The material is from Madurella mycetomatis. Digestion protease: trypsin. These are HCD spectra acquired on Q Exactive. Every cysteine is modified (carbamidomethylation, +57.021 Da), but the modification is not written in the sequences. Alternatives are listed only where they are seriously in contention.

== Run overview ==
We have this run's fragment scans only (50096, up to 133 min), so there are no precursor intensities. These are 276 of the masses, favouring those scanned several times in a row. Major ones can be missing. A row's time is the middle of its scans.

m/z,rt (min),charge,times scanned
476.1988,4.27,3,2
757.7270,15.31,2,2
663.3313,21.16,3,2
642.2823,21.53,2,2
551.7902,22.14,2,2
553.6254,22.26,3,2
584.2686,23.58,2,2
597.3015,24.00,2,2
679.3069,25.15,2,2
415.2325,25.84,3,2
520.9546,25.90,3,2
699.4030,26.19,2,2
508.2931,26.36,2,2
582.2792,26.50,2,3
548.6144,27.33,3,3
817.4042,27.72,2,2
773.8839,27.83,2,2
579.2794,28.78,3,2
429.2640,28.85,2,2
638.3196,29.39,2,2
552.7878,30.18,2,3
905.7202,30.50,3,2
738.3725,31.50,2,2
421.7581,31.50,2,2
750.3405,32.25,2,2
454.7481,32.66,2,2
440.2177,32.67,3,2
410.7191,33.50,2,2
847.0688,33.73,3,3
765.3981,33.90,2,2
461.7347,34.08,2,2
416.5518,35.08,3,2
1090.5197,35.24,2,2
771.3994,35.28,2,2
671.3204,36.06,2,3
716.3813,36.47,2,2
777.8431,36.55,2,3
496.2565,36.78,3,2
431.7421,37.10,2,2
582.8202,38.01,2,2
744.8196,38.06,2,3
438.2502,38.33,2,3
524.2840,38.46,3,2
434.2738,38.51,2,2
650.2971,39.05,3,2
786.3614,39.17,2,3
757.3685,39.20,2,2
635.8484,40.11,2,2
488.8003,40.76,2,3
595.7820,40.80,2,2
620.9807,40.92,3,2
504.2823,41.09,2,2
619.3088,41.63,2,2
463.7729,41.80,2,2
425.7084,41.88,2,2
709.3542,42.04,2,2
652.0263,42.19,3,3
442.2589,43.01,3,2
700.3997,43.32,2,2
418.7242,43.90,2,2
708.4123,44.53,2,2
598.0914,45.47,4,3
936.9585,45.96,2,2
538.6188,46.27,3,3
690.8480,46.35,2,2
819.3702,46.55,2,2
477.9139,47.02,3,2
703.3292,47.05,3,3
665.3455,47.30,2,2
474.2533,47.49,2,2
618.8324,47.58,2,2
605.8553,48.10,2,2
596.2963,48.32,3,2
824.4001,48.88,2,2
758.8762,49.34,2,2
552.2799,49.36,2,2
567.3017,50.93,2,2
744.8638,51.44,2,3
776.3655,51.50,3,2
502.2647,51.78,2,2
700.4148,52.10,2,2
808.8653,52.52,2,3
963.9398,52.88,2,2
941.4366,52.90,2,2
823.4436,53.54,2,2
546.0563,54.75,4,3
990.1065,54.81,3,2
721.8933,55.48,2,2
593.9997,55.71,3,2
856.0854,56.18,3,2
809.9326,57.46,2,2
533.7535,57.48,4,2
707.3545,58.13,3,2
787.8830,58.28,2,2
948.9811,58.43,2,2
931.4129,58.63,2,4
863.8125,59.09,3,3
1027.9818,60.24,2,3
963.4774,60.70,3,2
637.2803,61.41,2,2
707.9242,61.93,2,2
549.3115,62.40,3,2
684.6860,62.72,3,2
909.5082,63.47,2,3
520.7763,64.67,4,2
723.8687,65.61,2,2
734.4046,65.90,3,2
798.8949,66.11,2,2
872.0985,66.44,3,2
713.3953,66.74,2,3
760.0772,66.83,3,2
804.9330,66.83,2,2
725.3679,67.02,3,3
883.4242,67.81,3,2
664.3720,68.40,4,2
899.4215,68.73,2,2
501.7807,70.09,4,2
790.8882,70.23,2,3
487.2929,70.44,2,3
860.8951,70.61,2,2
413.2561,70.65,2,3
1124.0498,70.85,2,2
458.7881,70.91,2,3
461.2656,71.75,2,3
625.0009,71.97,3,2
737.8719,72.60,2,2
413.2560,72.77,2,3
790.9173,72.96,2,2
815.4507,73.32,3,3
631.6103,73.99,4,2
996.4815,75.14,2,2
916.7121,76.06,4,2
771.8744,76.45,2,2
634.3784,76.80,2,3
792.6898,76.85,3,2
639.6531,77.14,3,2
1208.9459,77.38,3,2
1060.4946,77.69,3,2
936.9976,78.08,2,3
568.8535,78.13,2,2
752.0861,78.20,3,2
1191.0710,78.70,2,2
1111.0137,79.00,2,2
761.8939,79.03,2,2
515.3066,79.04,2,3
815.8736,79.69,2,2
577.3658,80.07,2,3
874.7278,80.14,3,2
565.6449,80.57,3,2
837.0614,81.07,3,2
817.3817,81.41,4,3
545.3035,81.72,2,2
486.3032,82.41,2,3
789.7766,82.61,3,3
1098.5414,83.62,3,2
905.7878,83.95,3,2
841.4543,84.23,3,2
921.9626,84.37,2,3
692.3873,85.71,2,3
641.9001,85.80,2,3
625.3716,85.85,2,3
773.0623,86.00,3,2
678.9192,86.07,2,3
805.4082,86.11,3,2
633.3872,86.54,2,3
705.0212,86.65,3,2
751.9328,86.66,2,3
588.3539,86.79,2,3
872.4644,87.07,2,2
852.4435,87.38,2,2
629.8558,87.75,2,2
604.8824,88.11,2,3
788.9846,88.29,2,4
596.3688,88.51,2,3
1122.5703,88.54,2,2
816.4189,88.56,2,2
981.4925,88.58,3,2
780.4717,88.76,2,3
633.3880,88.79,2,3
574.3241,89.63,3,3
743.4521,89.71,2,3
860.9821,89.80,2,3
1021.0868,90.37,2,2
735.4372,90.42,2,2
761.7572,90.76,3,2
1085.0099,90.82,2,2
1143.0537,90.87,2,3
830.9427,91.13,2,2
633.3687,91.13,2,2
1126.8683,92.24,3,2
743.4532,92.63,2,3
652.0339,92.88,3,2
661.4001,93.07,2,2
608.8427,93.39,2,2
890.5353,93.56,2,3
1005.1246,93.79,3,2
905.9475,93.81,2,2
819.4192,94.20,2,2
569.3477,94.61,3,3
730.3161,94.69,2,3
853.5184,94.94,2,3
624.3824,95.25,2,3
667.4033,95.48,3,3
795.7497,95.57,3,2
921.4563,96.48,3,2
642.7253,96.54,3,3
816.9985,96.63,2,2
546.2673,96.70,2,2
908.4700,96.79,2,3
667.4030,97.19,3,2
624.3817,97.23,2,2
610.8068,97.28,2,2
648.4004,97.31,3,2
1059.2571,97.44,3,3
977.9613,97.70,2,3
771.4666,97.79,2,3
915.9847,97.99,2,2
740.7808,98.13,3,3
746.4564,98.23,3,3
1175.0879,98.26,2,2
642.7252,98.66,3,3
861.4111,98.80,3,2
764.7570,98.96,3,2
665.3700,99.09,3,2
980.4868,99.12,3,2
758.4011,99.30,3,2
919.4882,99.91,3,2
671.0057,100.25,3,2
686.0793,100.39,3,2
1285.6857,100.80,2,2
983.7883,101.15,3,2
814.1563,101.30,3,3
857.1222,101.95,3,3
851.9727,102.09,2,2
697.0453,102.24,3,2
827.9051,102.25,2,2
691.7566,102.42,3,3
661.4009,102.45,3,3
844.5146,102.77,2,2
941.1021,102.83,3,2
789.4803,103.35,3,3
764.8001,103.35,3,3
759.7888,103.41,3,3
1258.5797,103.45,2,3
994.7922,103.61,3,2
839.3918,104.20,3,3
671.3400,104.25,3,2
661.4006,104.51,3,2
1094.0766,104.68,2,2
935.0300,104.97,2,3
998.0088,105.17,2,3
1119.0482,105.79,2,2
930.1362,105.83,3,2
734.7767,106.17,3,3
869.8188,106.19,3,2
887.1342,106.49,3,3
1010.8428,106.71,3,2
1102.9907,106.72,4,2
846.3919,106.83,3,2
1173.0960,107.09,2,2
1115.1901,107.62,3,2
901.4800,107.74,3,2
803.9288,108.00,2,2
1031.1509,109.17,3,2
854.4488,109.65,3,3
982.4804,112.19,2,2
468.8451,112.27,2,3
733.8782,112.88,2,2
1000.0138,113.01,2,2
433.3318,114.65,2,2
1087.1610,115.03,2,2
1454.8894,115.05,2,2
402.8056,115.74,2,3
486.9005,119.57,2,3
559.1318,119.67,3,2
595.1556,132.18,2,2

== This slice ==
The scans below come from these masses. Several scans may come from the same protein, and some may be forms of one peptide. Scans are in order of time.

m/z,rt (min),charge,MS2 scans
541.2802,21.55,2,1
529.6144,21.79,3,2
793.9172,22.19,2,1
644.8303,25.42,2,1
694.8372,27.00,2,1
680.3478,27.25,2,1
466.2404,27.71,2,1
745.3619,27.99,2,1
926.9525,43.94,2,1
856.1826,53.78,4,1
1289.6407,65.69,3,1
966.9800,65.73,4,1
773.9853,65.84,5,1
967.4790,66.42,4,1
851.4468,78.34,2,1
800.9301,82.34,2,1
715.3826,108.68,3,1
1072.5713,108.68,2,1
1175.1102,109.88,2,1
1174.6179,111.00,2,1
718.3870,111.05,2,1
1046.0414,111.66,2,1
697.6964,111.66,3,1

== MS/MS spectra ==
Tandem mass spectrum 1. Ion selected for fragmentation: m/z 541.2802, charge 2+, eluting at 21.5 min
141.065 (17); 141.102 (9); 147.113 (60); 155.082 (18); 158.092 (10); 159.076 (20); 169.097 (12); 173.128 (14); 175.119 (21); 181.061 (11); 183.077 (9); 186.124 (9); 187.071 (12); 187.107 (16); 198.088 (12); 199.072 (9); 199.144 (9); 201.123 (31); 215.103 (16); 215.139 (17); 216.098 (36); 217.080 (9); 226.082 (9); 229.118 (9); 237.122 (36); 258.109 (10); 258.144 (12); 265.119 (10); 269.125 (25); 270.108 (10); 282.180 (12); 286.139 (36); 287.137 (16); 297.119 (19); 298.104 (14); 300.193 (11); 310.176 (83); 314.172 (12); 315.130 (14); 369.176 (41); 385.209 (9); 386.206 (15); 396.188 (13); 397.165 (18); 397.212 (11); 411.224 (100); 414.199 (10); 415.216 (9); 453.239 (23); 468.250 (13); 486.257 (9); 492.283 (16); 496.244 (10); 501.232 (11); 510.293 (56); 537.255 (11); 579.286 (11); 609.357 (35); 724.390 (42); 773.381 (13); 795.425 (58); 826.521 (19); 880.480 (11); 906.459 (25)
Annotated peaks: 147.113 -> y1 +K, 310.176 -> y2 +Y, 411.224 -> y3 +T, 510.293 -> y4 +V, 609.357 -> y5 +V, 724.390 -> y6 +D, 795.425 -> y7 +A, 159.076 -> b2 +AS, 287.137 -> b3 +Q, 492.283 -> y4-H2O, 906.459 -> y8-NH3, 453.239 -> y8-H2O 2+, 141.065 -> b2-H2O, 269.125 -> b3-H2O, 270.108 -> b3-NH3, 173.128 -> int(VT-CO), 187.071 -> int(AD), 187.107 -> int(DV-CO), 198.088 -> int(SQ-H2O), 199.144 -> int(VV), 201.123 -> int(VT), 215.103 -> int(DV), 216.098 -> int(SQ), 237.122 -> int(TY-CO), 265.119 -> int(TY), 282.180 -> int(VVT-H2O), 286.139 -> int(ADV), 300.193 -> int(VVT), 314.172 -> int(DVV), 315.130 -> int(QAD), 385.209 -> int(ADVV), 414.199 -> int(QADV), 415.216 -> int(DVVT)
Peptide: ASQADVVTYK, secure
Protein: Elongation factor 1-beta (MMYC01_202552, A0A175W804)

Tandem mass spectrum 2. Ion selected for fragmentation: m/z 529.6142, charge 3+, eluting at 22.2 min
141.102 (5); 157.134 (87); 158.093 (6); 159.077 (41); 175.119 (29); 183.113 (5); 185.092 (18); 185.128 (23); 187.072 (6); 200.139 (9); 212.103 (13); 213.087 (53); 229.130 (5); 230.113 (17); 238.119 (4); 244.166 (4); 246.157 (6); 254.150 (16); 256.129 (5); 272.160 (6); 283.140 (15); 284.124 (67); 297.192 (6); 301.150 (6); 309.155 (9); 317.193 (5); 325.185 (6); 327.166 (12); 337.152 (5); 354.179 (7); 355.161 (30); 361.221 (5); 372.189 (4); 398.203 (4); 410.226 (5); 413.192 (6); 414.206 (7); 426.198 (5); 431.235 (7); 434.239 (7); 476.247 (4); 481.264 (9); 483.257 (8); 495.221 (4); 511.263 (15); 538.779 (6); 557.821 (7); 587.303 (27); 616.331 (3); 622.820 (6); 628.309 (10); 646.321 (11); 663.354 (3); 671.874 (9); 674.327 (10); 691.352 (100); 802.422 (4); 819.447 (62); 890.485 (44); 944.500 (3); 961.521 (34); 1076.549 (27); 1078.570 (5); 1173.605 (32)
Annotated peaks: 175.119 -> y1 +R, 246.157 -> y2 +A, 317.193 -> y3 +A, 431.235 -> y4 +N, 691.352 -> y6 +YP, 819.447 -> y7 +K, 410.226 -> y7 2+, 890.485 -> y8 +A, 961.521 -> y9 +A, 481.264 -> y9 2+, 1076.549 -> y10 +D, 538.779 -> y10 2+, 1173.605 -> y11 +P, 587.303 -> y11 2+, 622.820 -> y12 2+ +A, 185.128 -> b2 +AL, 272.160 -> b3 +S, 158.093 -> y1-NH3, 229.130 -> y2-NH3, 414.206 -> y4-NH3, 511.263 -> y5-NH3, 674.327 -> y6-NH3, 802.422 -> y7-NH3, 944.500 -> y9-NH3, 254.150 -> b3-H2O, 325.185 -> b4-H2O, 157.134 -> a2, 244.166 -> a3, 159.077 -> int(SA), 185.092 -> int(PD-CO), 187.072 -> int(DA), 200.139 -> int(AK), 212.103 -> int(PN), 213.087 -> int(PD), 230.113 -> int(SAA), 283.140 -> int(PNA), 284.124 -> int(APD), 327.166 -> int(SAAP), 354.179 -> int(PNAA), 355.161 -> int(AAPD), 434.239 -> int(AAKY), 483.257 -> int(PDAAK), 646.321 -> int(PDAAKY)
Peptide: ALSAAPDAAKYPNAAR, secure
Protein: Elongation factor 1-beta (MMYC01_202552, A0A175W804)

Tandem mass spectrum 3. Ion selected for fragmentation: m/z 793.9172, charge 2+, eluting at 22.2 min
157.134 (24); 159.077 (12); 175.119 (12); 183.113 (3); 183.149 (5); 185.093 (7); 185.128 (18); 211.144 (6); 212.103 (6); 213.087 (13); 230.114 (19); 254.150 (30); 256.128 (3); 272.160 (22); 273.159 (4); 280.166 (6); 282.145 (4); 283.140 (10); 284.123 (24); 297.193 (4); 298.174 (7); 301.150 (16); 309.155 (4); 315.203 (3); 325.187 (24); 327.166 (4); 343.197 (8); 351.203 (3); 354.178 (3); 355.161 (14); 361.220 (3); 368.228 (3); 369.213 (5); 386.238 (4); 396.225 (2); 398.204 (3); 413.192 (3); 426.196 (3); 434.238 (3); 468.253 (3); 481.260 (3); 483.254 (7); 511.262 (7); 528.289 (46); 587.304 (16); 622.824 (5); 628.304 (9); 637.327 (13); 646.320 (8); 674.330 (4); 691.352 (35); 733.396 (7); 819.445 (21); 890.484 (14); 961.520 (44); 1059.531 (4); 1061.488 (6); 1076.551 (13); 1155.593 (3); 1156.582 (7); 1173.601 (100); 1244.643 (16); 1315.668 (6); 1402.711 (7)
Same neutral mass as scan 2, in a different charge state and at about the same time. Recurring here: scan 2's y7, y8, y9, y9 2+, y10, y11, y11 2+ and y12 2+.
Annotated peaks: 175.119 -> y1 +R, 528.289 -> y5, 691.352 -> y6 +Y, 819.445 -> y7 +K, 890.484 -> y8 +A, 961.520 -> y9 +A, 481.260 -> y9 2+, 1076.551 -> y10 +D, 1173.601 -> y11 +P, 587.304 -> y11 2+, 1244.643 -> y12 +A, 622.824 -> y12 2+, 1315.668 -> y13 +A, 1402.711 -> y14 +S, 185.128 -> b2 +AL, 272.160 -> b3 +S, 343.197 -> b4 +A, 511.262 -> y5-NH3, 674.330 -> y6-NH3, 1155.593 -> y11-H2O, 254.150 -> b3-H2O, 325.187 -> b4-H2O, 396.225 -> b5-H2O, 157.134 -> a2, 315.203 -> a4, 159.077 -> int(SA), 185.093 -> int(PD-CO), 212.103 -> int(PN), 213.087 -> int(PD), 230.114 -> int(SAA), 283.140 -> int(PNA), 284.123 -> int(APD), 327.166 -> int(SAAP), 354.178 -> int(PNAA), 355.161 -> int(AAPD), 434.238 -> int(AAKY), 483.254 -> int(PDAAK), 646.320 -> int(PDAAKY)
Peptide: ALSAAPDAAKYPNAAR, secure
Protein: Elongation factor 1-beta (MMYC01_202552, A0A175W804)

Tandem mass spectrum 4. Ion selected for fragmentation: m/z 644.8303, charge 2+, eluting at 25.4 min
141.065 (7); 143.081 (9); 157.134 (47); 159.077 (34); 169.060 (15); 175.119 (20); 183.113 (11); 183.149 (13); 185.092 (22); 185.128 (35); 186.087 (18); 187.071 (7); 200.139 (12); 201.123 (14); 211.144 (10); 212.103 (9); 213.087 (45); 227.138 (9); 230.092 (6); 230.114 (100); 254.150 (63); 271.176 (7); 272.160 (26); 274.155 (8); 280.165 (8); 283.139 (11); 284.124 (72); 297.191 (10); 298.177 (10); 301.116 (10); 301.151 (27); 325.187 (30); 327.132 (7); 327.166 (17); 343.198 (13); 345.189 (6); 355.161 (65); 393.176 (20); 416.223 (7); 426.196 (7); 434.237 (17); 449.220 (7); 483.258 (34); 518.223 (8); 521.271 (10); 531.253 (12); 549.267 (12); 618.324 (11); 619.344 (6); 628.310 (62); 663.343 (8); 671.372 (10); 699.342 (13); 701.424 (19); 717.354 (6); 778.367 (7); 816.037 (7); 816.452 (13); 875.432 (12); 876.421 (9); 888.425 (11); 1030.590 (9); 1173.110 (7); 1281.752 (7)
Compared with scan 3, this peptide measures about 298.17 Da lighter. Shared peaks include that scan's b2, b3 and b4. Moved by the same mass: that scan's y5 to 230.114 (y2 here), y6 to 393.176 (y3 here), y7 to 521.271 (y4 here), y9 to 663.343 (y6 here), y10 to 778.367 (y7 here).
Annotated peaks: 230.114 -> y2 +PN, 393.176 -> y3 +Y, 521.271 -> y4 +K, 663.343 -> y6 +AA, 778.367 -> y7 +D, 875.432 -> y8 +P, 185.128 -> b2 +AL, 272.160 -> b3 +S, 343.198 -> b4 +A, 212.103 -> y2-H2O, 213.087 -> y2-NH3, 254.150 -> b3-H2O, 325.187 -> b4-H2O, 157.134 -> a2, 271.176 -> int(AAK), 284.124 -> int(APD), 327.166 -> int(SAAP), 355.161 -> int(AAPD), 434.237 -> int(AAKY), 483.258 -> int(PDAAK)
Peptide: ALSAAPDAAKYPN, secure
Protein: Elongation factor 1-beta (MMYC01_202552, A0A175W804)

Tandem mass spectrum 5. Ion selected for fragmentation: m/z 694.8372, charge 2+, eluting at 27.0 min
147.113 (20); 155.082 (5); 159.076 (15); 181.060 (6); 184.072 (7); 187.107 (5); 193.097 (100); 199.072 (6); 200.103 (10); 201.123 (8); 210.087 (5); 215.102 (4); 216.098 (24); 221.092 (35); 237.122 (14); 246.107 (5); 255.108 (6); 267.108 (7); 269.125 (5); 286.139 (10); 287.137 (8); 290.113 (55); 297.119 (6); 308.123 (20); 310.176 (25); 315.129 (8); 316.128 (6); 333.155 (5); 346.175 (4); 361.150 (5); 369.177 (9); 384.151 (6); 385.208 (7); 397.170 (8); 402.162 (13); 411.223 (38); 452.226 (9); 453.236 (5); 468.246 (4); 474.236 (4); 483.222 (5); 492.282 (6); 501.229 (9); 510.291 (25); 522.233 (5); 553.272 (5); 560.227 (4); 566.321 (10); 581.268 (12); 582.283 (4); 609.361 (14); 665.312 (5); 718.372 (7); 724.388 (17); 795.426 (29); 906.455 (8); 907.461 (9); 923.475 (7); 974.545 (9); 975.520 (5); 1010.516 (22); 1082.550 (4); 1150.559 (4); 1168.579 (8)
Relative to scan 1, the neutral mass is about 307.11 Da heavier. Shared peaks include scan 1's y1, y2, y3, y4, y5, y6 and y7.
Annotated peaks: 147.113 -> y1 +K, 310.176 -> y2 +Y, 411.223 -> y3 +T, 510.291 -> y4 +V, 609.361 -> y5 +V, 724.388 -> y6 +D, 795.426 -> y7 +A, 923.475 -> y8 +Q, 1010.516 -> y9 +S, 1168.579 -> y11 +SA, 221.092 -> b2 +GY, 308.123 -> b3 +S, 492.282 -> y4-H2O, 906.455 -> y8-NH3, 453.236 -> y8-H2O 2+, 290.113 -> b3-H2O, 361.150 -> b4-H2O, 193.097 -> a2, 159.076 -> int(SA), 187.107 -> int(DV-CO), 200.103 -> int(QA), 201.123 -> int(VT), 215.102 -> int(DV), 216.098 -> int(SQ), 246.107 -> int(SAS), 269.125 -> int(ASQ-H2O), 286.139 -> int(ADV), 287.137 -> int(ASQ), 315.129 -> int(QAD), 385.208 -> int(ADVV), 402.162 -> int(SQAD)
Peptide: GYSASQADVVTYK, secure
Protein: Elongation factor 1-beta (MMYC01_202552, A0A175W804)

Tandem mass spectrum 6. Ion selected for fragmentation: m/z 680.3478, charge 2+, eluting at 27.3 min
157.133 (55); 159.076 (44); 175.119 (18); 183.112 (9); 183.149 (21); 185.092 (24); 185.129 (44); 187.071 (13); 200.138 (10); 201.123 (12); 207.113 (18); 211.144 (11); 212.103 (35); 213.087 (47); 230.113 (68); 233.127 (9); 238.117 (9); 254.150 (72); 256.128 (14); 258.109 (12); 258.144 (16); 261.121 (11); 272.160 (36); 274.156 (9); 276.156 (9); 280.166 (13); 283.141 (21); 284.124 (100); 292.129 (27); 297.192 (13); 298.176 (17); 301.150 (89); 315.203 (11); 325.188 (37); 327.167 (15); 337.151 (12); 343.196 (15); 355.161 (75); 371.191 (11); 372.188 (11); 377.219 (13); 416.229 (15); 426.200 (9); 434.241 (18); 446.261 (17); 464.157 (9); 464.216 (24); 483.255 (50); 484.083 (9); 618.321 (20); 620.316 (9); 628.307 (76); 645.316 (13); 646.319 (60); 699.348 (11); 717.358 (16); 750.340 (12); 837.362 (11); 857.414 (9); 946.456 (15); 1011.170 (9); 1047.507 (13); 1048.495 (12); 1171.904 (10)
Relative to scan 4, this peptide measures about 71.04 Da heavier. Shared peaks include scan 4's b2, b3 and b4. Shifted by that mass: scan 4's y2 to 301.150 (y3 here), y3 to 464.216 (y4 here), y8 to 946.456 (y9 here).
Annotated peaks: 301.150 -> y3 +PNA, 464.216 -> y4 +Y, 946.456 -> y9, 185.129 -> b2 +AL, 272.160 -> b3 +S, 343.196 -> b4 +A, 187.071 -> y2-NH3, 283.141 -> y3-H2O, 284.124 -> y3-NH3, 646.319 -> y6-NH3, 717.358 -> y7-NH3, 254.150 -> b3-H2O, 325.188 -> b4-H2O, 157.133 -> a2, 315.203 -> a4, 212.103 -> int(SAA-H2O), 230.113 -> int(SAA), 258.109 -> int(DAA), 327.167 -> int(SAAP), 355.161 -> int(AAPD), 434.241 -> int(AAKY), 483.255 -> int(PDAAK)
Peptide: ALSAAPDAAKYPNA, probable
Protein: Elongation factor 1-beta (MMYC01_202552, A0A175W804)

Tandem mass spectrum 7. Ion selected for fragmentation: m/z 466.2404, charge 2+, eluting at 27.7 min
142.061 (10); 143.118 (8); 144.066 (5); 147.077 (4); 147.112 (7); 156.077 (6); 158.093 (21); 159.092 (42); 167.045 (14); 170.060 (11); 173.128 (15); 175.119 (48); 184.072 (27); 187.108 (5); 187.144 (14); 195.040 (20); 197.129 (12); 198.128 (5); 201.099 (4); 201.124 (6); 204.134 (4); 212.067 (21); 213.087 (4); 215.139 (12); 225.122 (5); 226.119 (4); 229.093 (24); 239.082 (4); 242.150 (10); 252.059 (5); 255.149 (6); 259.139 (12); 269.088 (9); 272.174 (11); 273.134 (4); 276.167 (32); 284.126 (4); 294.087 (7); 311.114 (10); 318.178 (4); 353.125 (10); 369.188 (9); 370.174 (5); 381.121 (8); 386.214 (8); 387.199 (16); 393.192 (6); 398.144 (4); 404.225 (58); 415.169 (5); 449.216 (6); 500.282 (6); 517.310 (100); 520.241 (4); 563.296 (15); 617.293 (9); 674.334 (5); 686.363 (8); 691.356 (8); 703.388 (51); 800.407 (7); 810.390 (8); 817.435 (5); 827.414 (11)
Annotated peaks: 175.119 -> y1 +R, 276.167 -> y2 +T, 404.225 -> y3 +Q, 517.310 -> y4 +L, 703.388 -> y5 +W, 817.435 -> y6 +N, 229.093 -> b2 +NN, 415.169 -> b3 +W, 158.093 -> y1-NH3, 259.139 -> y2-NH3, 386.214 -> y3-H2O, 387.199 -> y3-NH3, 500.282 -> y4-NH3, 686.363 -> y5-NH3, 800.407 -> y6-NH3, 212.067 -> b2-NH3, 398.144 -> b3-NH3, 201.099 -> a2, 242.150 -> int(LQ), 159.092 -> W immonium
Peptide: NNWLQTR, secure
Protein: Elongation factor 1-beta (MMYC01_202552, A0A175W804)

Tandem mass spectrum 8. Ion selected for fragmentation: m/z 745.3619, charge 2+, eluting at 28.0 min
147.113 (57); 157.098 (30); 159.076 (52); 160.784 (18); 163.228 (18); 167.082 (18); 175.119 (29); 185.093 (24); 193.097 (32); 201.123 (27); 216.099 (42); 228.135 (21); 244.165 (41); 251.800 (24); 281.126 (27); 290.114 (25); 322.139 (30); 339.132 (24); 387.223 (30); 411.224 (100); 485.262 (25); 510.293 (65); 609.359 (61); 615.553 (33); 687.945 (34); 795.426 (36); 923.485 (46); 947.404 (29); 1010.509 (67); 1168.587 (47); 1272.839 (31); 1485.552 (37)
Relative to scan 5, this peptide measures about 101.05 Da heavier. Recurring here: that scan's y1, y3, y4, y5, y7, y8, y9 and y11. Shifted by that mass: scan 5's b2 to 322.139 (b3 here).
Annotated peaks: 147.113 -> y1 +K, 411.224 -> y3 +TY, 510.293 -> y4 +V, 609.359 -> y5 +V, 795.426 -> y7 +AD, 923.485 -> y8 +Q, 1010.509 -> y9 +S, 1168.587 -> y11 +SA, 159.076 -> b2 +TG, 322.139 -> b3 +Y, 201.123 -> int(VT), 216.099 -> int(SQ)
Peptide: TGYSASQADVVTYK, secure
Protein: Elongation factor 1-beta (MMYC01_202552, A0A175W804)

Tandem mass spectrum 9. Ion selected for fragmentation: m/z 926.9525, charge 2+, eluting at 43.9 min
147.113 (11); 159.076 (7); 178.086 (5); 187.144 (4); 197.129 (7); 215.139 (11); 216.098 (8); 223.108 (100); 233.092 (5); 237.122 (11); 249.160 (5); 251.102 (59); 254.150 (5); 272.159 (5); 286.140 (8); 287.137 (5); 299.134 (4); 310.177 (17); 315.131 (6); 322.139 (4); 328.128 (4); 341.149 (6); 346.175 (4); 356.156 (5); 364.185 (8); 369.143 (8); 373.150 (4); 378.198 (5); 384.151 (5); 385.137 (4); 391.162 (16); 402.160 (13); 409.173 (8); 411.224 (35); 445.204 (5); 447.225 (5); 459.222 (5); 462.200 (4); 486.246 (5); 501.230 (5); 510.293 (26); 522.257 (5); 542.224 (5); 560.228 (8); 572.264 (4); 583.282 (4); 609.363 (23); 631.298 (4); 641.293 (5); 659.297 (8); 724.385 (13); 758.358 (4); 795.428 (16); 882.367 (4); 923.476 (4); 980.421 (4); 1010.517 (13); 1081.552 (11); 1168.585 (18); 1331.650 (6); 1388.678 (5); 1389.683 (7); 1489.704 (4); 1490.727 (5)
Compared with scan 8, this peptide measures about 363.18 Da heavier. The peaks in common include scan 8's y1, y3, y4, y5, y7, y8, y9 and y11. Shifted by that mass: that scan's b2 to 522.257 (b5 here).
Annotated peaks: 147.113 -> y1 +K, 310.177 -> y2 +Y, 411.224 -> y3 +T, 510.293 -> y4 +V, 609.363 -> y5 +V, 724.385 -> y6 +D, 795.428 -> y7 +A, 923.476 -> y8 +Q, 1010.517 -> y9 +S, 1081.552 -> y10 +A, 1168.585 -> y11 +S, 1331.650 -> y12 +Y, 1388.678 -> y13 +G, 1489.704 -> y14 +T, 251.102 -> b2 +SY, 364.185 -> b3 +I, 522.257 -> b5 +TG, 233.092 -> b2-H2O, 346.175 -> b3-H2O, 447.225 -> b4-H2O, 223.108 -> a2, 159.076 -> int(TG), 187.144 -> int(IT-CO), 197.129 -> int(IT-H2O), 215.139 -> int(IT), 216.098 -> int(SQ), 254.150 -> int(ITG-H2O), 272.159 -> int(ITG), 286.140 -> int(ADV), 287.137 -> int(ASQ), 315.131 -> int(QAD), 322.139 -> int(TGY), 402.160 -> int(SQAD), 409.173 -> int(TGYS), 1389.683 -> y13 13C
Peptide: SYITGYSASQADVVTYK, secure
Protein: Elongation factor 1-beta (MMYC01_202552, A0A175W804)

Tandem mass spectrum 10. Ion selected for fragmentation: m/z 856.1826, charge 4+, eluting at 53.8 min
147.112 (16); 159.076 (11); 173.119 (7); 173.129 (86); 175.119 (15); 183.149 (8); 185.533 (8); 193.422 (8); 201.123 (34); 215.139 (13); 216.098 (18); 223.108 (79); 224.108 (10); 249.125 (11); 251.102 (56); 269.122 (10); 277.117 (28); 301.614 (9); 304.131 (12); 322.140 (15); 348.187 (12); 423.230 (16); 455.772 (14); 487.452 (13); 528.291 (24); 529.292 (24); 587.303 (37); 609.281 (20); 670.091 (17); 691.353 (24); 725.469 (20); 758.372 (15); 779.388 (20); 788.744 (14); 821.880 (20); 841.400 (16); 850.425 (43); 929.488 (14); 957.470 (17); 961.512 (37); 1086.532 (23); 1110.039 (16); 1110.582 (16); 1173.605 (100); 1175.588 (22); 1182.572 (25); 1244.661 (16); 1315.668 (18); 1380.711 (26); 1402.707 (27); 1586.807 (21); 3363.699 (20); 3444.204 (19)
Annotated peaks: 175.119 -> y1 +R, 528.291 -> y5, 691.353 -> y6 +Y, 961.512 -> y9 +AAK, 1173.605 -> y11 +PD, 587.303 -> y11 2+, 1244.661 -> y12 +A, 1315.668 -> y13 +A, 1402.707 -> y14 +S, 1586.807 -> y16 +AL, 251.102 -> b2 +SY, 223.108 -> a2, 304.131 -> int(TGY-H2O), 322.140 -> int(TGY), 224.108 -> a2 13C, 529.292 -> y5 13C
Peptide: SYITGYSASQADVVTYKALSAAPDAAKYPNAAR picked at isotope +1, probable
Protein: Elongation factor 1-beta (MMYC01_202552, A0A175W804)

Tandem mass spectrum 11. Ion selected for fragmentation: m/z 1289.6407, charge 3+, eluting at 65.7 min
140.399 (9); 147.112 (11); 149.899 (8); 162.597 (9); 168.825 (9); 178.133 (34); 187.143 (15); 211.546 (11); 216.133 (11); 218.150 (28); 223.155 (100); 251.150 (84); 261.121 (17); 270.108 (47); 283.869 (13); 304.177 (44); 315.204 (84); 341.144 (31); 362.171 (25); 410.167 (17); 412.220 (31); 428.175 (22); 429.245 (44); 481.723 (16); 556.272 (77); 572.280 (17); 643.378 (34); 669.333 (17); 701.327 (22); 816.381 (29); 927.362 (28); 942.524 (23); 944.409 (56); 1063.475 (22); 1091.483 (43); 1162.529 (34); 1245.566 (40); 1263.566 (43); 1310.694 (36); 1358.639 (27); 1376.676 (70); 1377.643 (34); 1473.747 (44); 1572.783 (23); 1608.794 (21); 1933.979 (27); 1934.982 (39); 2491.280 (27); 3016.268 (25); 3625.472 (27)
Annotated peaks: 147.112 -> y1 +K, 218.150 -> y2 +A, 315.204 -> y3 +P, 429.245 -> y4 +N, 643.378 -> y6 +TL, 942.524 -> y9 +AEV, 1310.694 -> y13, 1473.747 -> y14 +Y, 1933.979 -> y18, 251.150 -> b2 +HI, 572.280 -> b5 +ASY, 701.327 -> b6 +E, 944.409 -> b8 +NE, 1091.483 -> b9 +F, 1162.529 -> b10 +A, 1263.566 -> b11 +T, 412.220 -> y4-NH3, 304.177 -> b3-H2O, 1245.566 -> b11-H2O, 1358.639 -> b12-H2O, 223.155 -> a2, 216.133 -> int(SK), 261.121 -> int(PY), 270.108 -> int(PGD), 341.144 -> int(PGDA), 362.171 -> int(PYT), 428.175 -> int(PGDAS), 556.272 -> int(PGDASK), 1934.982 -> y18 13C
Peptide: HIASYENEFATLPGDASKPYTVYGPDVAEVTLNPAK picked at isotope +2, probable
Protein: Elongation factor 1-beta (MMYC01_202552, A0A175W804)

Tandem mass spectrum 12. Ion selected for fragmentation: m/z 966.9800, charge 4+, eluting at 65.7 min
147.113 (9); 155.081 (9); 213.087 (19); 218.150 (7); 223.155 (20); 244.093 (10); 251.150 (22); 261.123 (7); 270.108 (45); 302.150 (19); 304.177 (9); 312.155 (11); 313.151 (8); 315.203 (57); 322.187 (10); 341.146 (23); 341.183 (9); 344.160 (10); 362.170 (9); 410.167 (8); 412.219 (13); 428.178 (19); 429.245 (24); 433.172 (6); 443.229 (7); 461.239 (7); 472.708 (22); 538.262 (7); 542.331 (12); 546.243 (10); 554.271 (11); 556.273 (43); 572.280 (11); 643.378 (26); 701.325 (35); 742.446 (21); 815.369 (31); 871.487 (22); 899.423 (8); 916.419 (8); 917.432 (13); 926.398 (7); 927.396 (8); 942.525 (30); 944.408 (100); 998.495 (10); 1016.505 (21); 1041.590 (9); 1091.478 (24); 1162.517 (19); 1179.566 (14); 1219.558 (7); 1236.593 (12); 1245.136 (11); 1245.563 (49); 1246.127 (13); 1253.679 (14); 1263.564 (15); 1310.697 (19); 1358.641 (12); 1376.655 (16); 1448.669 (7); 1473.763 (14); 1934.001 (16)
Annotated peaks: 147.113 -> y1 +K, 218.150 -> y2 +A, 315.203 -> y3 +P, 429.245 -> y4 +N, 542.331 -> y5 +L, 643.378 -> y6 +T, 742.446 -> y7 +V, 871.487 -> y8 +E, 942.525 -> y9 +A, 1041.590 -> y10 +V, 1253.679 -> y12 +PD, 1310.697 -> y13 +G, 1473.763 -> y14 +Y, 1934.001 -> y18, 1245.136 -> y24 2+, 251.150 -> b2 +HI, 322.187 -> b3 +A, 572.280 -> b5 +SY, 701.325 -> b6 +E, 815.369 -> b7 +N, 944.408 -> b8 +E, 472.708 -> b8 2+, 1091.478 -> b9 +F, 546.243 -> b9 2+, 1162.517 -> b10 +A, 1263.564 -> b11 +T, 1376.655 -> b12 +L, 412.219 -> y4-NH3, 304.177 -> b3-H2O, 554.271 -> b5-H2O, 926.398 -> b8-H2O, 1245.563 -> b11-H2O, 1358.641 -> b12-H2O, 223.155 -> a2, 916.419 -> a8, 155.081 -> int(PG), 213.087 -> int(PD), 244.093 -> int(EN), 261.123 -> int(PY), 270.108 -> int(PGD), 312.155 -> int(PDV), 341.146 -> int(PGDA), 344.160 -> int(PYT-H2O), 362.170 -> int(PYT), 428.178 -> int(PGDAS), 433.172 -> int(YGPD), 461.239 -> int(PYTV), 556.273 -> int(PGDASK), 927.396 -> b8-H2O 13C
Peptide: HIASYENEFATLPGDASKPYTVYGPDVAEVTLNPAK, secure
Protein: Elongation factor 1-beta (MMYC01_202552, A0A175W804)

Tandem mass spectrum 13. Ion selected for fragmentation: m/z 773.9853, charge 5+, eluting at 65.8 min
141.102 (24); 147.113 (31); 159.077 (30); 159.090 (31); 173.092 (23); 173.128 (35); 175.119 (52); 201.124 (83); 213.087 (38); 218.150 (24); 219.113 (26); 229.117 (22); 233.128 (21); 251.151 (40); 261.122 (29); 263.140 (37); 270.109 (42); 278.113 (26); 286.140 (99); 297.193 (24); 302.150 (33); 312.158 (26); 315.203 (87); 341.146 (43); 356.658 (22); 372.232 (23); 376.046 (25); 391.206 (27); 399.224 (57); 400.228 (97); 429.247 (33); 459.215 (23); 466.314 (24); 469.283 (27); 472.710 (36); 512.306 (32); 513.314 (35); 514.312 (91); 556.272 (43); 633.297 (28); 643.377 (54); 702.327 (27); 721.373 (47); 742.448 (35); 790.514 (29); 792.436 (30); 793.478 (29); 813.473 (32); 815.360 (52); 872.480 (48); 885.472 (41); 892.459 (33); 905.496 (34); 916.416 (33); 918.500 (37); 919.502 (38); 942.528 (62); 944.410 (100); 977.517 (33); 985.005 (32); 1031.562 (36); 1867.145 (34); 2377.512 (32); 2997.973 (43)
Annotated peaks: 147.113 -> y1 +K, 218.150 -> y2 +A, 315.203 -> y3 +P, 429.247 -> y4 +N, 643.377 -> y6 +TL, 742.448 -> y7 +V, 942.528 -> y9 +AE, 251.151 -> b2 +HI, 815.360 -> b7, 944.410 -> b8 +E, 472.710 -> b8 2+, 201.124 -> y2-NH3, 297.193 -> y3-H2O, 391.206 -> b4-H2O, 916.416 -> a8, 270.109 -> int(PGD), 286.140 -> int(DVA), 312.158 -> int(PDV), 341.146 -> int(PGDA), 399.224 -> int(VAEV), 556.272 -> int(PGDASK)
Peptide: HIASYENEFATLPGDASKPYTVYGPDVAEVTLNPAK picked at isotope +1, probable
Protein: Elongation factor 1-beta (MMYC01_202552, A0A175W804)

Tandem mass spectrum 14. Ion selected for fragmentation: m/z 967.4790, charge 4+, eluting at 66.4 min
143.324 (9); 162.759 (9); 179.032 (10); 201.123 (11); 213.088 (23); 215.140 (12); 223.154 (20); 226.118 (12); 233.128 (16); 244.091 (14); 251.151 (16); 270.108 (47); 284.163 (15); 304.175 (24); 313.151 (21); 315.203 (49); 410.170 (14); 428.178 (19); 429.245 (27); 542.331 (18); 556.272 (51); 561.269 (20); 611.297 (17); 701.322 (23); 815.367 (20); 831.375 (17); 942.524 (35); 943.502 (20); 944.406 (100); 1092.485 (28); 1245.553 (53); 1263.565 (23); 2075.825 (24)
Annotated peaks: 315.203 -> y3 +PAK, 429.245 -> y4 +N, 542.331 -> y5 +L, 942.524 -> y9, 251.151 -> b2 +HI, 701.322 -> b6, 815.367 -> b7 +N, 944.406 -> b8 +E, 1263.565 -> b11 +FAT, 201.123 -> y2-NH3, 304.175 -> b3-H2O, 1245.553 -> b11-H2O, 223.154 -> a2, 213.088 -> int(PD), 215.140 -> int(TL), 244.091 -> int(EN), 270.108 -> int(PGD), 428.178 -> int(PGDAS), 556.272 -> int(PGDASK)
Peptide: HIASYENEFATLPGDASKPYTVYGPDVAEVTLNPAK picked at isotope +2, probable
Protein: Elongation factor 1-beta (MMYC01_202552, A0A175W804)

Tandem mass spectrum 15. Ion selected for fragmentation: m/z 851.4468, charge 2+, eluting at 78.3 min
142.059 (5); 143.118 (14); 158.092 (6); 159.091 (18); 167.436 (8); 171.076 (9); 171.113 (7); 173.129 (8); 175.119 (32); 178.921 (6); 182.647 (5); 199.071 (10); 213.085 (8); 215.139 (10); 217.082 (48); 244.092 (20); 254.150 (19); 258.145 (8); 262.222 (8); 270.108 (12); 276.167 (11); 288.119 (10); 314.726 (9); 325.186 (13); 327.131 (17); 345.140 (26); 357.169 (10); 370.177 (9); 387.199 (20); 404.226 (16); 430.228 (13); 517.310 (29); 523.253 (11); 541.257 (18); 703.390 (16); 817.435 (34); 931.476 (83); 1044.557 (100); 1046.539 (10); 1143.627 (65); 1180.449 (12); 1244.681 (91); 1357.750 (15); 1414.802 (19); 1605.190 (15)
Compared with scan 7, this peptide measures about 770.41 Da heavier. The peaks in common include scan 7's y1, y2, y3, y4, y5 and y6.
Annotated peaks: 175.119 -> y1 +R, 276.167 -> y2 +T, 404.226 -> y3 +Q, 517.310 -> y4 +L, 703.390 -> y5 +W, 817.435 -> y6 +N, 931.476 -> y7 +N, 1044.557 -> y8 +L, 1143.627 -> y9 +V, 1244.681 -> y10 +T, 1357.750 -> y11 +L, 217.082 -> b2 +TD, 288.119 -> b3 +A, 345.140 -> b4 +G, 158.092 -> y1-NH3, 387.199 -> y3-NH3, 199.071 -> b2-H2O, 270.108 -> b3-H2O, 327.131 -> b4-H2O, 541.257 -> b6-H2O, 143.118 -> int(GL-CO), 171.113 -> int(GL), 215.139 -> int(LT), 244.092 -> int(DAG), 159.091 -> W immonium
Peptide: TDAGLTVLNNWLQTR, secure
Protein: Elongation factor 1-beta (MMYC01_202552, A0A175W804)

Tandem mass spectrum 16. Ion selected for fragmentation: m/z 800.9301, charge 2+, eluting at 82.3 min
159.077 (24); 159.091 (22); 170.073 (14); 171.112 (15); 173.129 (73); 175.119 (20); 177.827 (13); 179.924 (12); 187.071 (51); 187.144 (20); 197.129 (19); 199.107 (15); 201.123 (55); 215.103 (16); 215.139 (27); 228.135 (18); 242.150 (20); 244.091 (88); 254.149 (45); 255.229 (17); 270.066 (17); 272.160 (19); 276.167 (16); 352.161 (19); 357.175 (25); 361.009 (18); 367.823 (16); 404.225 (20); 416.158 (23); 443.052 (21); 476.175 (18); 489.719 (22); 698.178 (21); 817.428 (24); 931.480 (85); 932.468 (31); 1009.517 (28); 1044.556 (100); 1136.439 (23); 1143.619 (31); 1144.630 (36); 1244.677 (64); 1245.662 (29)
Relative to scan 15, the neutral mass is about 101.03 Da lighter. Shared peaks include scan 15's y1, y2, y3, y6, y7, y8, y9 and y10.
Annotated peaks: 175.119 -> y1 +R, 276.167 -> y2 +T, 404.225 -> y3 +Q, 817.428 -> y6 +NWL, 931.480 -> y7 +N, 1044.556 -> y8 +L, 1143.619 -> y9 +V, 1244.677 -> y10 +T, 187.071 -> b2 +DA, 244.091 -> b3 +G, 357.175 -> b4 +L, 159.077 -> a2, 171.112 -> int(GL), 173.129 -> int(TV-CO), 187.144 -> int(LT-CO), 197.129 -> int(LT-H2O), 201.123 -> int(TV), 215.139 -> int(LT), 228.135 -> int(LN), 242.150 -> int(LQ), 254.149 -> int(GLT-H2O), 272.160 -> int(GLT), 159.091 -> W immonium, 1144.630 -> y9 13C
Peptide: DAGLTVLNNWLQTR, probable
Protein: Elongation factor 1-beta (MMYC01_202552, A0A175W804)

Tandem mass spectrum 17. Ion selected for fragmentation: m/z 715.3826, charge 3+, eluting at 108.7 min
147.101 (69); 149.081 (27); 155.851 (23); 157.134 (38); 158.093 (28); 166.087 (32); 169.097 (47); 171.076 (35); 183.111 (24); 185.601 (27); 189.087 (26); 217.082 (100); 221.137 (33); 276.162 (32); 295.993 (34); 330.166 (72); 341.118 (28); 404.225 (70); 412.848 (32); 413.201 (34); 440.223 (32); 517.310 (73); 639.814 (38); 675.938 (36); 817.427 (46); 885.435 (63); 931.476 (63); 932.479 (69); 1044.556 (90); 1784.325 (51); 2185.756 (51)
Against scan 15, the neutral mass is about 442.25 Da heavier. The peaks in common include scan 15's b2, y3, y4, y6, y7 and y8.
Annotated peaks: 404.225 -> y3 +QTR, 517.310 -> y4 +L, 817.427 -> y6 +NW, 931.476 -> y7 +N, 1044.556 -> y8 +L, 217.082 -> b2 +TD, 330.166 -> b3 +L, 158.093 -> y1-NH3, 189.087 -> a2, 932.479 -> y7 13C
Peptide: TDLLTDAGLTVLNNWLQTR, probable
Protein: Elongation factor 1-beta (MMYC01_202552, A0A175W804)

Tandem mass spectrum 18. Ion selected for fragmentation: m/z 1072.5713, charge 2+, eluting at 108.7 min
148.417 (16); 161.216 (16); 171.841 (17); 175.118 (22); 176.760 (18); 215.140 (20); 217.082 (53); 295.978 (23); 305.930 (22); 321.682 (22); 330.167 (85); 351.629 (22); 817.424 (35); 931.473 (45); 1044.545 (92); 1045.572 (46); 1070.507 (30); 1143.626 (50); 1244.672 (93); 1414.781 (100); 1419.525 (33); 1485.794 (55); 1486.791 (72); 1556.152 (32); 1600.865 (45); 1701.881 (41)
The same neutral mass as scan 17, at another charge and at about the same time. Shared peaks include that scan's b2, b3, y6, y7 and y8.
Annotated peaks: 175.118 -> y1 +R, 817.424 -> y6, 931.473 -> y7 +N, 1044.545 -> y8 +L, 1143.626 -> y9 +V, 1244.672 -> y10 +T, 1414.781 -> y12 +GL, 1485.794 -> y13 +A, 1600.865 -> y14 +D, 1701.881 -> y15 +T, 217.082 -> b2 +TD, 330.167 -> b3 +L, 215.140 -> int(LT), 1486.791 -> y13 13C
Peptide: TDLLTDAGLTVLNNWLQTR, secure
Protein: Elongation factor 1-beta (MMYC01_202552, A0A175W804)

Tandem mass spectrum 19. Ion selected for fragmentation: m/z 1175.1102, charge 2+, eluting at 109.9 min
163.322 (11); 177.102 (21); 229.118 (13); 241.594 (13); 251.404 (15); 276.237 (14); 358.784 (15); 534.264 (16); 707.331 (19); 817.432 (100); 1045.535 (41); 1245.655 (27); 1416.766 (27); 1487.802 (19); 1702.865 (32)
Annotated peaks: 817.432 -> y6, 1045.535 -> y8 +LN(deam), 1245.655 -> y10 +TV, 1702.865 -> y15, 534.264 -> b5, 177.102 -> a2, 229.118 -> int(DL)
Peptide: GFTDLLTDAGLTVLN(deam)NWLQTR, probable
Protein: Elongation factor 1-beta (MMYC01_202552, A0A175W804)

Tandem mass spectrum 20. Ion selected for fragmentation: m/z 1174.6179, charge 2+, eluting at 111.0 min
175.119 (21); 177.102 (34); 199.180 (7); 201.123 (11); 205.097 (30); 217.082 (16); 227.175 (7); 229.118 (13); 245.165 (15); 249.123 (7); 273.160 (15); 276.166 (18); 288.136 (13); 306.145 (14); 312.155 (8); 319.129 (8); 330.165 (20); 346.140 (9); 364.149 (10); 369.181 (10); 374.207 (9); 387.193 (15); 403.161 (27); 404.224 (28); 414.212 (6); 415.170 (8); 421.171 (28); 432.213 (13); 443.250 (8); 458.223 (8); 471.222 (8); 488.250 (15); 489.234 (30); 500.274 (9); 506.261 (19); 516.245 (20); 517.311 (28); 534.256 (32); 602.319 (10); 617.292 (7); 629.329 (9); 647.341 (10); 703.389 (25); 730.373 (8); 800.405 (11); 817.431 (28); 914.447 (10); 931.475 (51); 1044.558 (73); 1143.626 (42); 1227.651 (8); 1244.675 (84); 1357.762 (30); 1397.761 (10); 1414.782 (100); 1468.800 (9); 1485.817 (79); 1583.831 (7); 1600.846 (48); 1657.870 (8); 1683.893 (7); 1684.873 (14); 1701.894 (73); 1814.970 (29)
Compared with scan 19, this peptide measures about 0.98 Da lighter. Recurring here: scan 19's b5 and y6. Moved by the same mass: scan 19's y8 to 1044.558, y10 to 1244.675, y15 to 1701.894.
Annotated peaks: 175.119 -> y1 +R, 276.166 -> y2 +T, 404.224 -> y3 +Q, 517.311 -> y4 +L, 703.389 -> y5 +W, 817.431 -> y6 +N, 931.475 -> y7 +N, 1044.558 -> y8 +L, 1143.626 -> y9 +V, 1244.675 -> y10 +T, 1357.762 -> y11 +L, 1414.782 -> y12 +G, 1485.817 -> y13 +A, 1600.846 -> y14 +D, 1701.894 -> y15 +T, 1814.970 -> y16 +L, 205.097 -> b2 +GF, 306.145 -> b3 +T, 421.171 -> b4 +D, 534.256 -> b5 +L, 647.341 -> b6 +L, 800.405 -> y6-NH3, 914.447 -> y7-NH3, 1227.651 -> y10-NH3, 1397.761 -> y12-NH3, 1468.800 -> y13-NH3, 1583.831 -> y14-NH3, 1683.893 -> y15-H2O, 1684.873 -> y15-NH3, 288.136 -> b3-H2O, 403.161 -> b4-H2O, 516.245 -> b5-H2O, 629.329 -> b6-H2O, 730.373 -> b7-H2O, 177.102 -> a2, 506.261 -> a5, 199.180 -> int(LL-CO), 201.123 -> int(TV), 217.082 -> int(TD), 227.175 -> int(LL), 229.118 -> int(DL), 249.123 -> int(FT), 312.155 -> int(TDL-H2O), 330.165 -> int(TDL), 346.140 -> int(FTD-H2O), 364.149 -> int(FTD), 414.212 -> int(NWL), 415.170 -> int(NNW), 443.250 -> int(TDLL)
Peptide: GFTDLLTDAGLTVLNNWLQTR, secure
Protein: Elongation factor 1-beta (MMYC01_202552, A0A175W804)

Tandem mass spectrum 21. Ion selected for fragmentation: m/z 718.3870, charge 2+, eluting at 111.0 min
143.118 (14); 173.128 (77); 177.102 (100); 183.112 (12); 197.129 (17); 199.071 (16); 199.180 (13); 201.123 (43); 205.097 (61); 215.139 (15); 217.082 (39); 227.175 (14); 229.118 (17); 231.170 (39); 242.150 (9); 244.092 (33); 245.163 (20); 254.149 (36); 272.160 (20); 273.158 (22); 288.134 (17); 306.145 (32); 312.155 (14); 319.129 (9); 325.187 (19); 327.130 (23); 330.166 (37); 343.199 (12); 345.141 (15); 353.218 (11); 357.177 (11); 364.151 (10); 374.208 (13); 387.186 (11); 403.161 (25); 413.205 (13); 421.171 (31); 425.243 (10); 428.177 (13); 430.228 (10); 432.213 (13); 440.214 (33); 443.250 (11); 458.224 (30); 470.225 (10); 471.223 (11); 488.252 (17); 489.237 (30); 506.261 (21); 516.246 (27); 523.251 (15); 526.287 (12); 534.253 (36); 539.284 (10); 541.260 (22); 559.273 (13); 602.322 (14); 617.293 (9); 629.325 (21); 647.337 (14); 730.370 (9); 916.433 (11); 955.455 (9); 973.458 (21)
Compared with scan 20, this peptide measures about 912.46 Da lighter. Recurring here: that scan's b2, b3, b4, b5 and b6. Shifted by that mass: that scan's y9 to 231.170 (y2 here).
Annotated peaks: 231.170 -> y2 +VL, 205.097 -> b2 +GF, 306.145 -> b3 +T, 421.171 -> b4 +D, 534.253 -> b5 +L, 647.337 -> b6 +L, 288.134 -> b3-H2O, 403.161 -> b4-H2O, 516.246 -> b5-H2O, 629.325 -> b6-H2O, 730.370 -> b7-H2O, 916.433 -> b9-H2O, 973.458 -> b10-H2O, 177.102 -> a2, 506.261 -> a5, 242.150 -> int(AGL), 244.092 -> int(DAG), 254.149 -> int(GLT-H2O), 272.160 -> int(GLT), 312.155 -> int(TDL-H2O), 330.166 -> int(TDL), 343.199 -> int(AGLT), 345.141 -> int(TDAG), 357.177 -> int(DAGL), 364.151 -> int(FTD), 443.250 -> int(TDLL)
Peptide: GFTDLLTDAGLTVL, probable
Protein: Elongation factor 1-beta (MMYC01_202552, A0A175W804)

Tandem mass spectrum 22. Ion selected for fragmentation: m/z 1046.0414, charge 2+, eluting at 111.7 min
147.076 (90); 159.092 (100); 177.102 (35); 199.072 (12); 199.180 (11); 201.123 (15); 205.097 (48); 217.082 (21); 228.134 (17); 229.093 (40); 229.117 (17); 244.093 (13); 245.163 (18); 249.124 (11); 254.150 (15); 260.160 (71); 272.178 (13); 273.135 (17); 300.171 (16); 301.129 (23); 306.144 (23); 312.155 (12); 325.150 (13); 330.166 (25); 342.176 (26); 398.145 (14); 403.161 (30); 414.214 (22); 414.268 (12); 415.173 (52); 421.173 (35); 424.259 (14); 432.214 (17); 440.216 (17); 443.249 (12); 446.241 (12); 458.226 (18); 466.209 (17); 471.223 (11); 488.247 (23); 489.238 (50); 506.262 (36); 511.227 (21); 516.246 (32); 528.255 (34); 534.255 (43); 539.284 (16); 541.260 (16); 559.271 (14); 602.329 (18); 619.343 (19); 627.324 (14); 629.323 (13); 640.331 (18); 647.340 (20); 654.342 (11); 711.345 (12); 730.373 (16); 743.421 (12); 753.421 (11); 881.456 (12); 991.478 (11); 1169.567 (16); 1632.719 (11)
Against scan 20, this peptide measures about 257.15 Da lighter. Recurring here: scan 20's b2, b3, b4, b5 and b6. Shifted by that mass: scan 20's y3 to 147.076 (y1 here), y4 to 260.160 (y2 here), y5 to 446.241 (y3 here).
Annotated peaks: 147.076 -> y1 +Q, 260.160 -> y2 +L, 446.241 -> y3 +W, 205.097 -> b2 +GF, 306.144 -> b3 +T, 421.173 -> b4 +D, 534.255 -> b5 +L, 647.340 -> b6 +L, 991.478 -> b10, 403.161 -> b4-H2O, 516.246 -> b5-H2O, 629.323 -> b6-H2O, 730.373 -> b7-H2O, 177.102 -> a2, 506.262 -> a5, 619.343 -> a6, 244.093 -> int(DAG), 312.155 -> int(TDL-H2O), 330.166 -> int(TDL), 342.176 -> int(LNN), 414.214 -> int(NWL), 415.173 -> int(NNW), 443.249 -> int(TDLL), 528.255 -> int(LNNW), 159.092 -> W immonium
Peptide: GFTDLLTDAGLTVLNNWLQ, secure
Protein: Elongation factor 1-beta (MMYC01_202552, A0A175W804)

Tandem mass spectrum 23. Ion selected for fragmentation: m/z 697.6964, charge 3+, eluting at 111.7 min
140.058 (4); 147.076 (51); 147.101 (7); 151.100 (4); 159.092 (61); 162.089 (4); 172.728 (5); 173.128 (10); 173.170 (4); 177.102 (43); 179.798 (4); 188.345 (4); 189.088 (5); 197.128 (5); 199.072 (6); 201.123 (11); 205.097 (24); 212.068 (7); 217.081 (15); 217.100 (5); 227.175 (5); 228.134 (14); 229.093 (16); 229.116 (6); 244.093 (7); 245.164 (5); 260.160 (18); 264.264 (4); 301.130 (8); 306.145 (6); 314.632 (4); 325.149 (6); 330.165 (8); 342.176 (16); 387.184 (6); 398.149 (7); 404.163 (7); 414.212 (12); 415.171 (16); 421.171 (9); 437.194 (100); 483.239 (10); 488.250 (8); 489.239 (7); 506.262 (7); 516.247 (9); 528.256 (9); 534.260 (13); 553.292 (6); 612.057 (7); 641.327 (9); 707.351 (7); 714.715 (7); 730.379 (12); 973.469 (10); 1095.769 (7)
The same neutral mass as scan 22, in a different charge state and at about the same time. The peaks in common include scan 22's b2, b3, b4, b5, y1 and y2.
Annotated peaks: 147.076 -> y1 +Q, 260.160 -> y2 +L, 205.097 -> b2 +GF, 306.145 -> b3 +T, 421.171 -> b4 +D, 534.260 -> b5 +L, 516.247 -> b5-H2O, 730.379 -> b7-H2O, 973.469 -> b10-H2O, 177.102 -> a2, 506.262 -> a5, 244.093 -> int(DAG), 330.165 -> int(TDL), 342.176 -> int(LNN), 414.212 -> int(NWL), 415.171 -> int(NNW), 528.256 -> int(LNNW), 159.092 -> W immonium
Peptide: GFTDLLTDAGLTVLNNWLQ, probable
Protein: Elongation factor 1-beta (MMYC01_202552, A0A175W804)

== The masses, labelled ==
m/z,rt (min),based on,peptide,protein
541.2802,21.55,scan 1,ASQADVVTYK,Elongation factor 1-beta (A0A175W804)
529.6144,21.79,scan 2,ALSAAPDAAKYPNAAR,Elongation factor 1-beta (A0A175W804)
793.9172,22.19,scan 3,ALSAAPDAAKYPNAAR,Elongation factor 1-beta (A0A175W804)
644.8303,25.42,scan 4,ALSAAPDAAKYPN,Elongation factor 1-beta (A0A175W804)
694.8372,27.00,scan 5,GYSASQADVVTYK,Elongation factor 1-beta (A0A175W804)
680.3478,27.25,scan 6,ALSAAPDAAKYPNA,Elongation factor 1-beta (A0A175W804)
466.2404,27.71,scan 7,NNWLQTR,Elongation factor 1-beta (A0A175W804)
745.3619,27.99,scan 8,TGYSASQADVVTYK,Elongation factor 1-beta (A0A175W804)
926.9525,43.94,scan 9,SYITGYSASQADVVTYK,Elongation factor 1-beta (A0A175W804)
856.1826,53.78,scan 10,SYITGYSASQADVVTYKALSAAPDAAKYPNAAR picked at isotope +1,Elongation factor 1-beta (A0A175W804)
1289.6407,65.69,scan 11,HIASYENEFATLPGDASKPYTVYGPDVAEVTLNPAK picked at isotope +2,Elongation factor 1-beta (A0A175W804)
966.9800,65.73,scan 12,HIASYENEFATLPGDASKPYTVYGPDVAEVTLNPAK,Elongation factor 1-beta (A0A175W804)
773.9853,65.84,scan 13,HIASYENEFATLPGDASKPYTVYGPDVAEVTLNPAK picked at isotope +1,Elongation factor 1-beta (A0A175W804)
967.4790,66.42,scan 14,HIASYENEFATLPGDASKPYTVYGPDVAEVTLNPAK picked at isotope +2,Elongation factor 1-beta (A0A175W804)
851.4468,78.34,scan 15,TDAGLTVLNNWLQTR,Elongation factor 1-beta (A0A175W804)
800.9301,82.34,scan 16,DAGLTVLNNWLQTR,Elongation factor 1-beta (A0A175W804)
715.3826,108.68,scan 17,TDLLTDAGLTVLNNWLQTR,Elongation factor 1-beta (A0A175W804)
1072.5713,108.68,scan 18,TDLLTDAGLTVLNNWLQTR,Elongation factor 1-beta (A0A175W804)
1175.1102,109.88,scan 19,GFTDLLTDAGLTVLN(deam)NWLQTR,Elongation factor 1-beta (A0A175W804)
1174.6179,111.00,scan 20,GFTDLLTDAGLTVLNNWLQTR,Elongation factor 1-beta (A0A175W804)
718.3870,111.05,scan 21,GFTDLLTDAGLTVL,Elongation factor 1-beta (A0A175W804)
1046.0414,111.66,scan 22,GFTDLLTDAGLTVLNNWLQ,Elongation factor 1-beta (A0A175W804)
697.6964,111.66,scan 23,GFTDLLTDAGLTVLNNWLQ,Elongation factor 1-beta (A0A175W804)

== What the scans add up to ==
- Scans 1, 2, 3, 4, 5, 6, 7, 8, 9, 10, 11, 12, 13, 14, 15, 16, 17, 18, 19, 20, 21, 22 and 23: 16 peptides of Elongation factor 1-beta (MMYC01_202552, A0A175W804). These scans cover residues 2-55 and 59-94 of its 230 residues.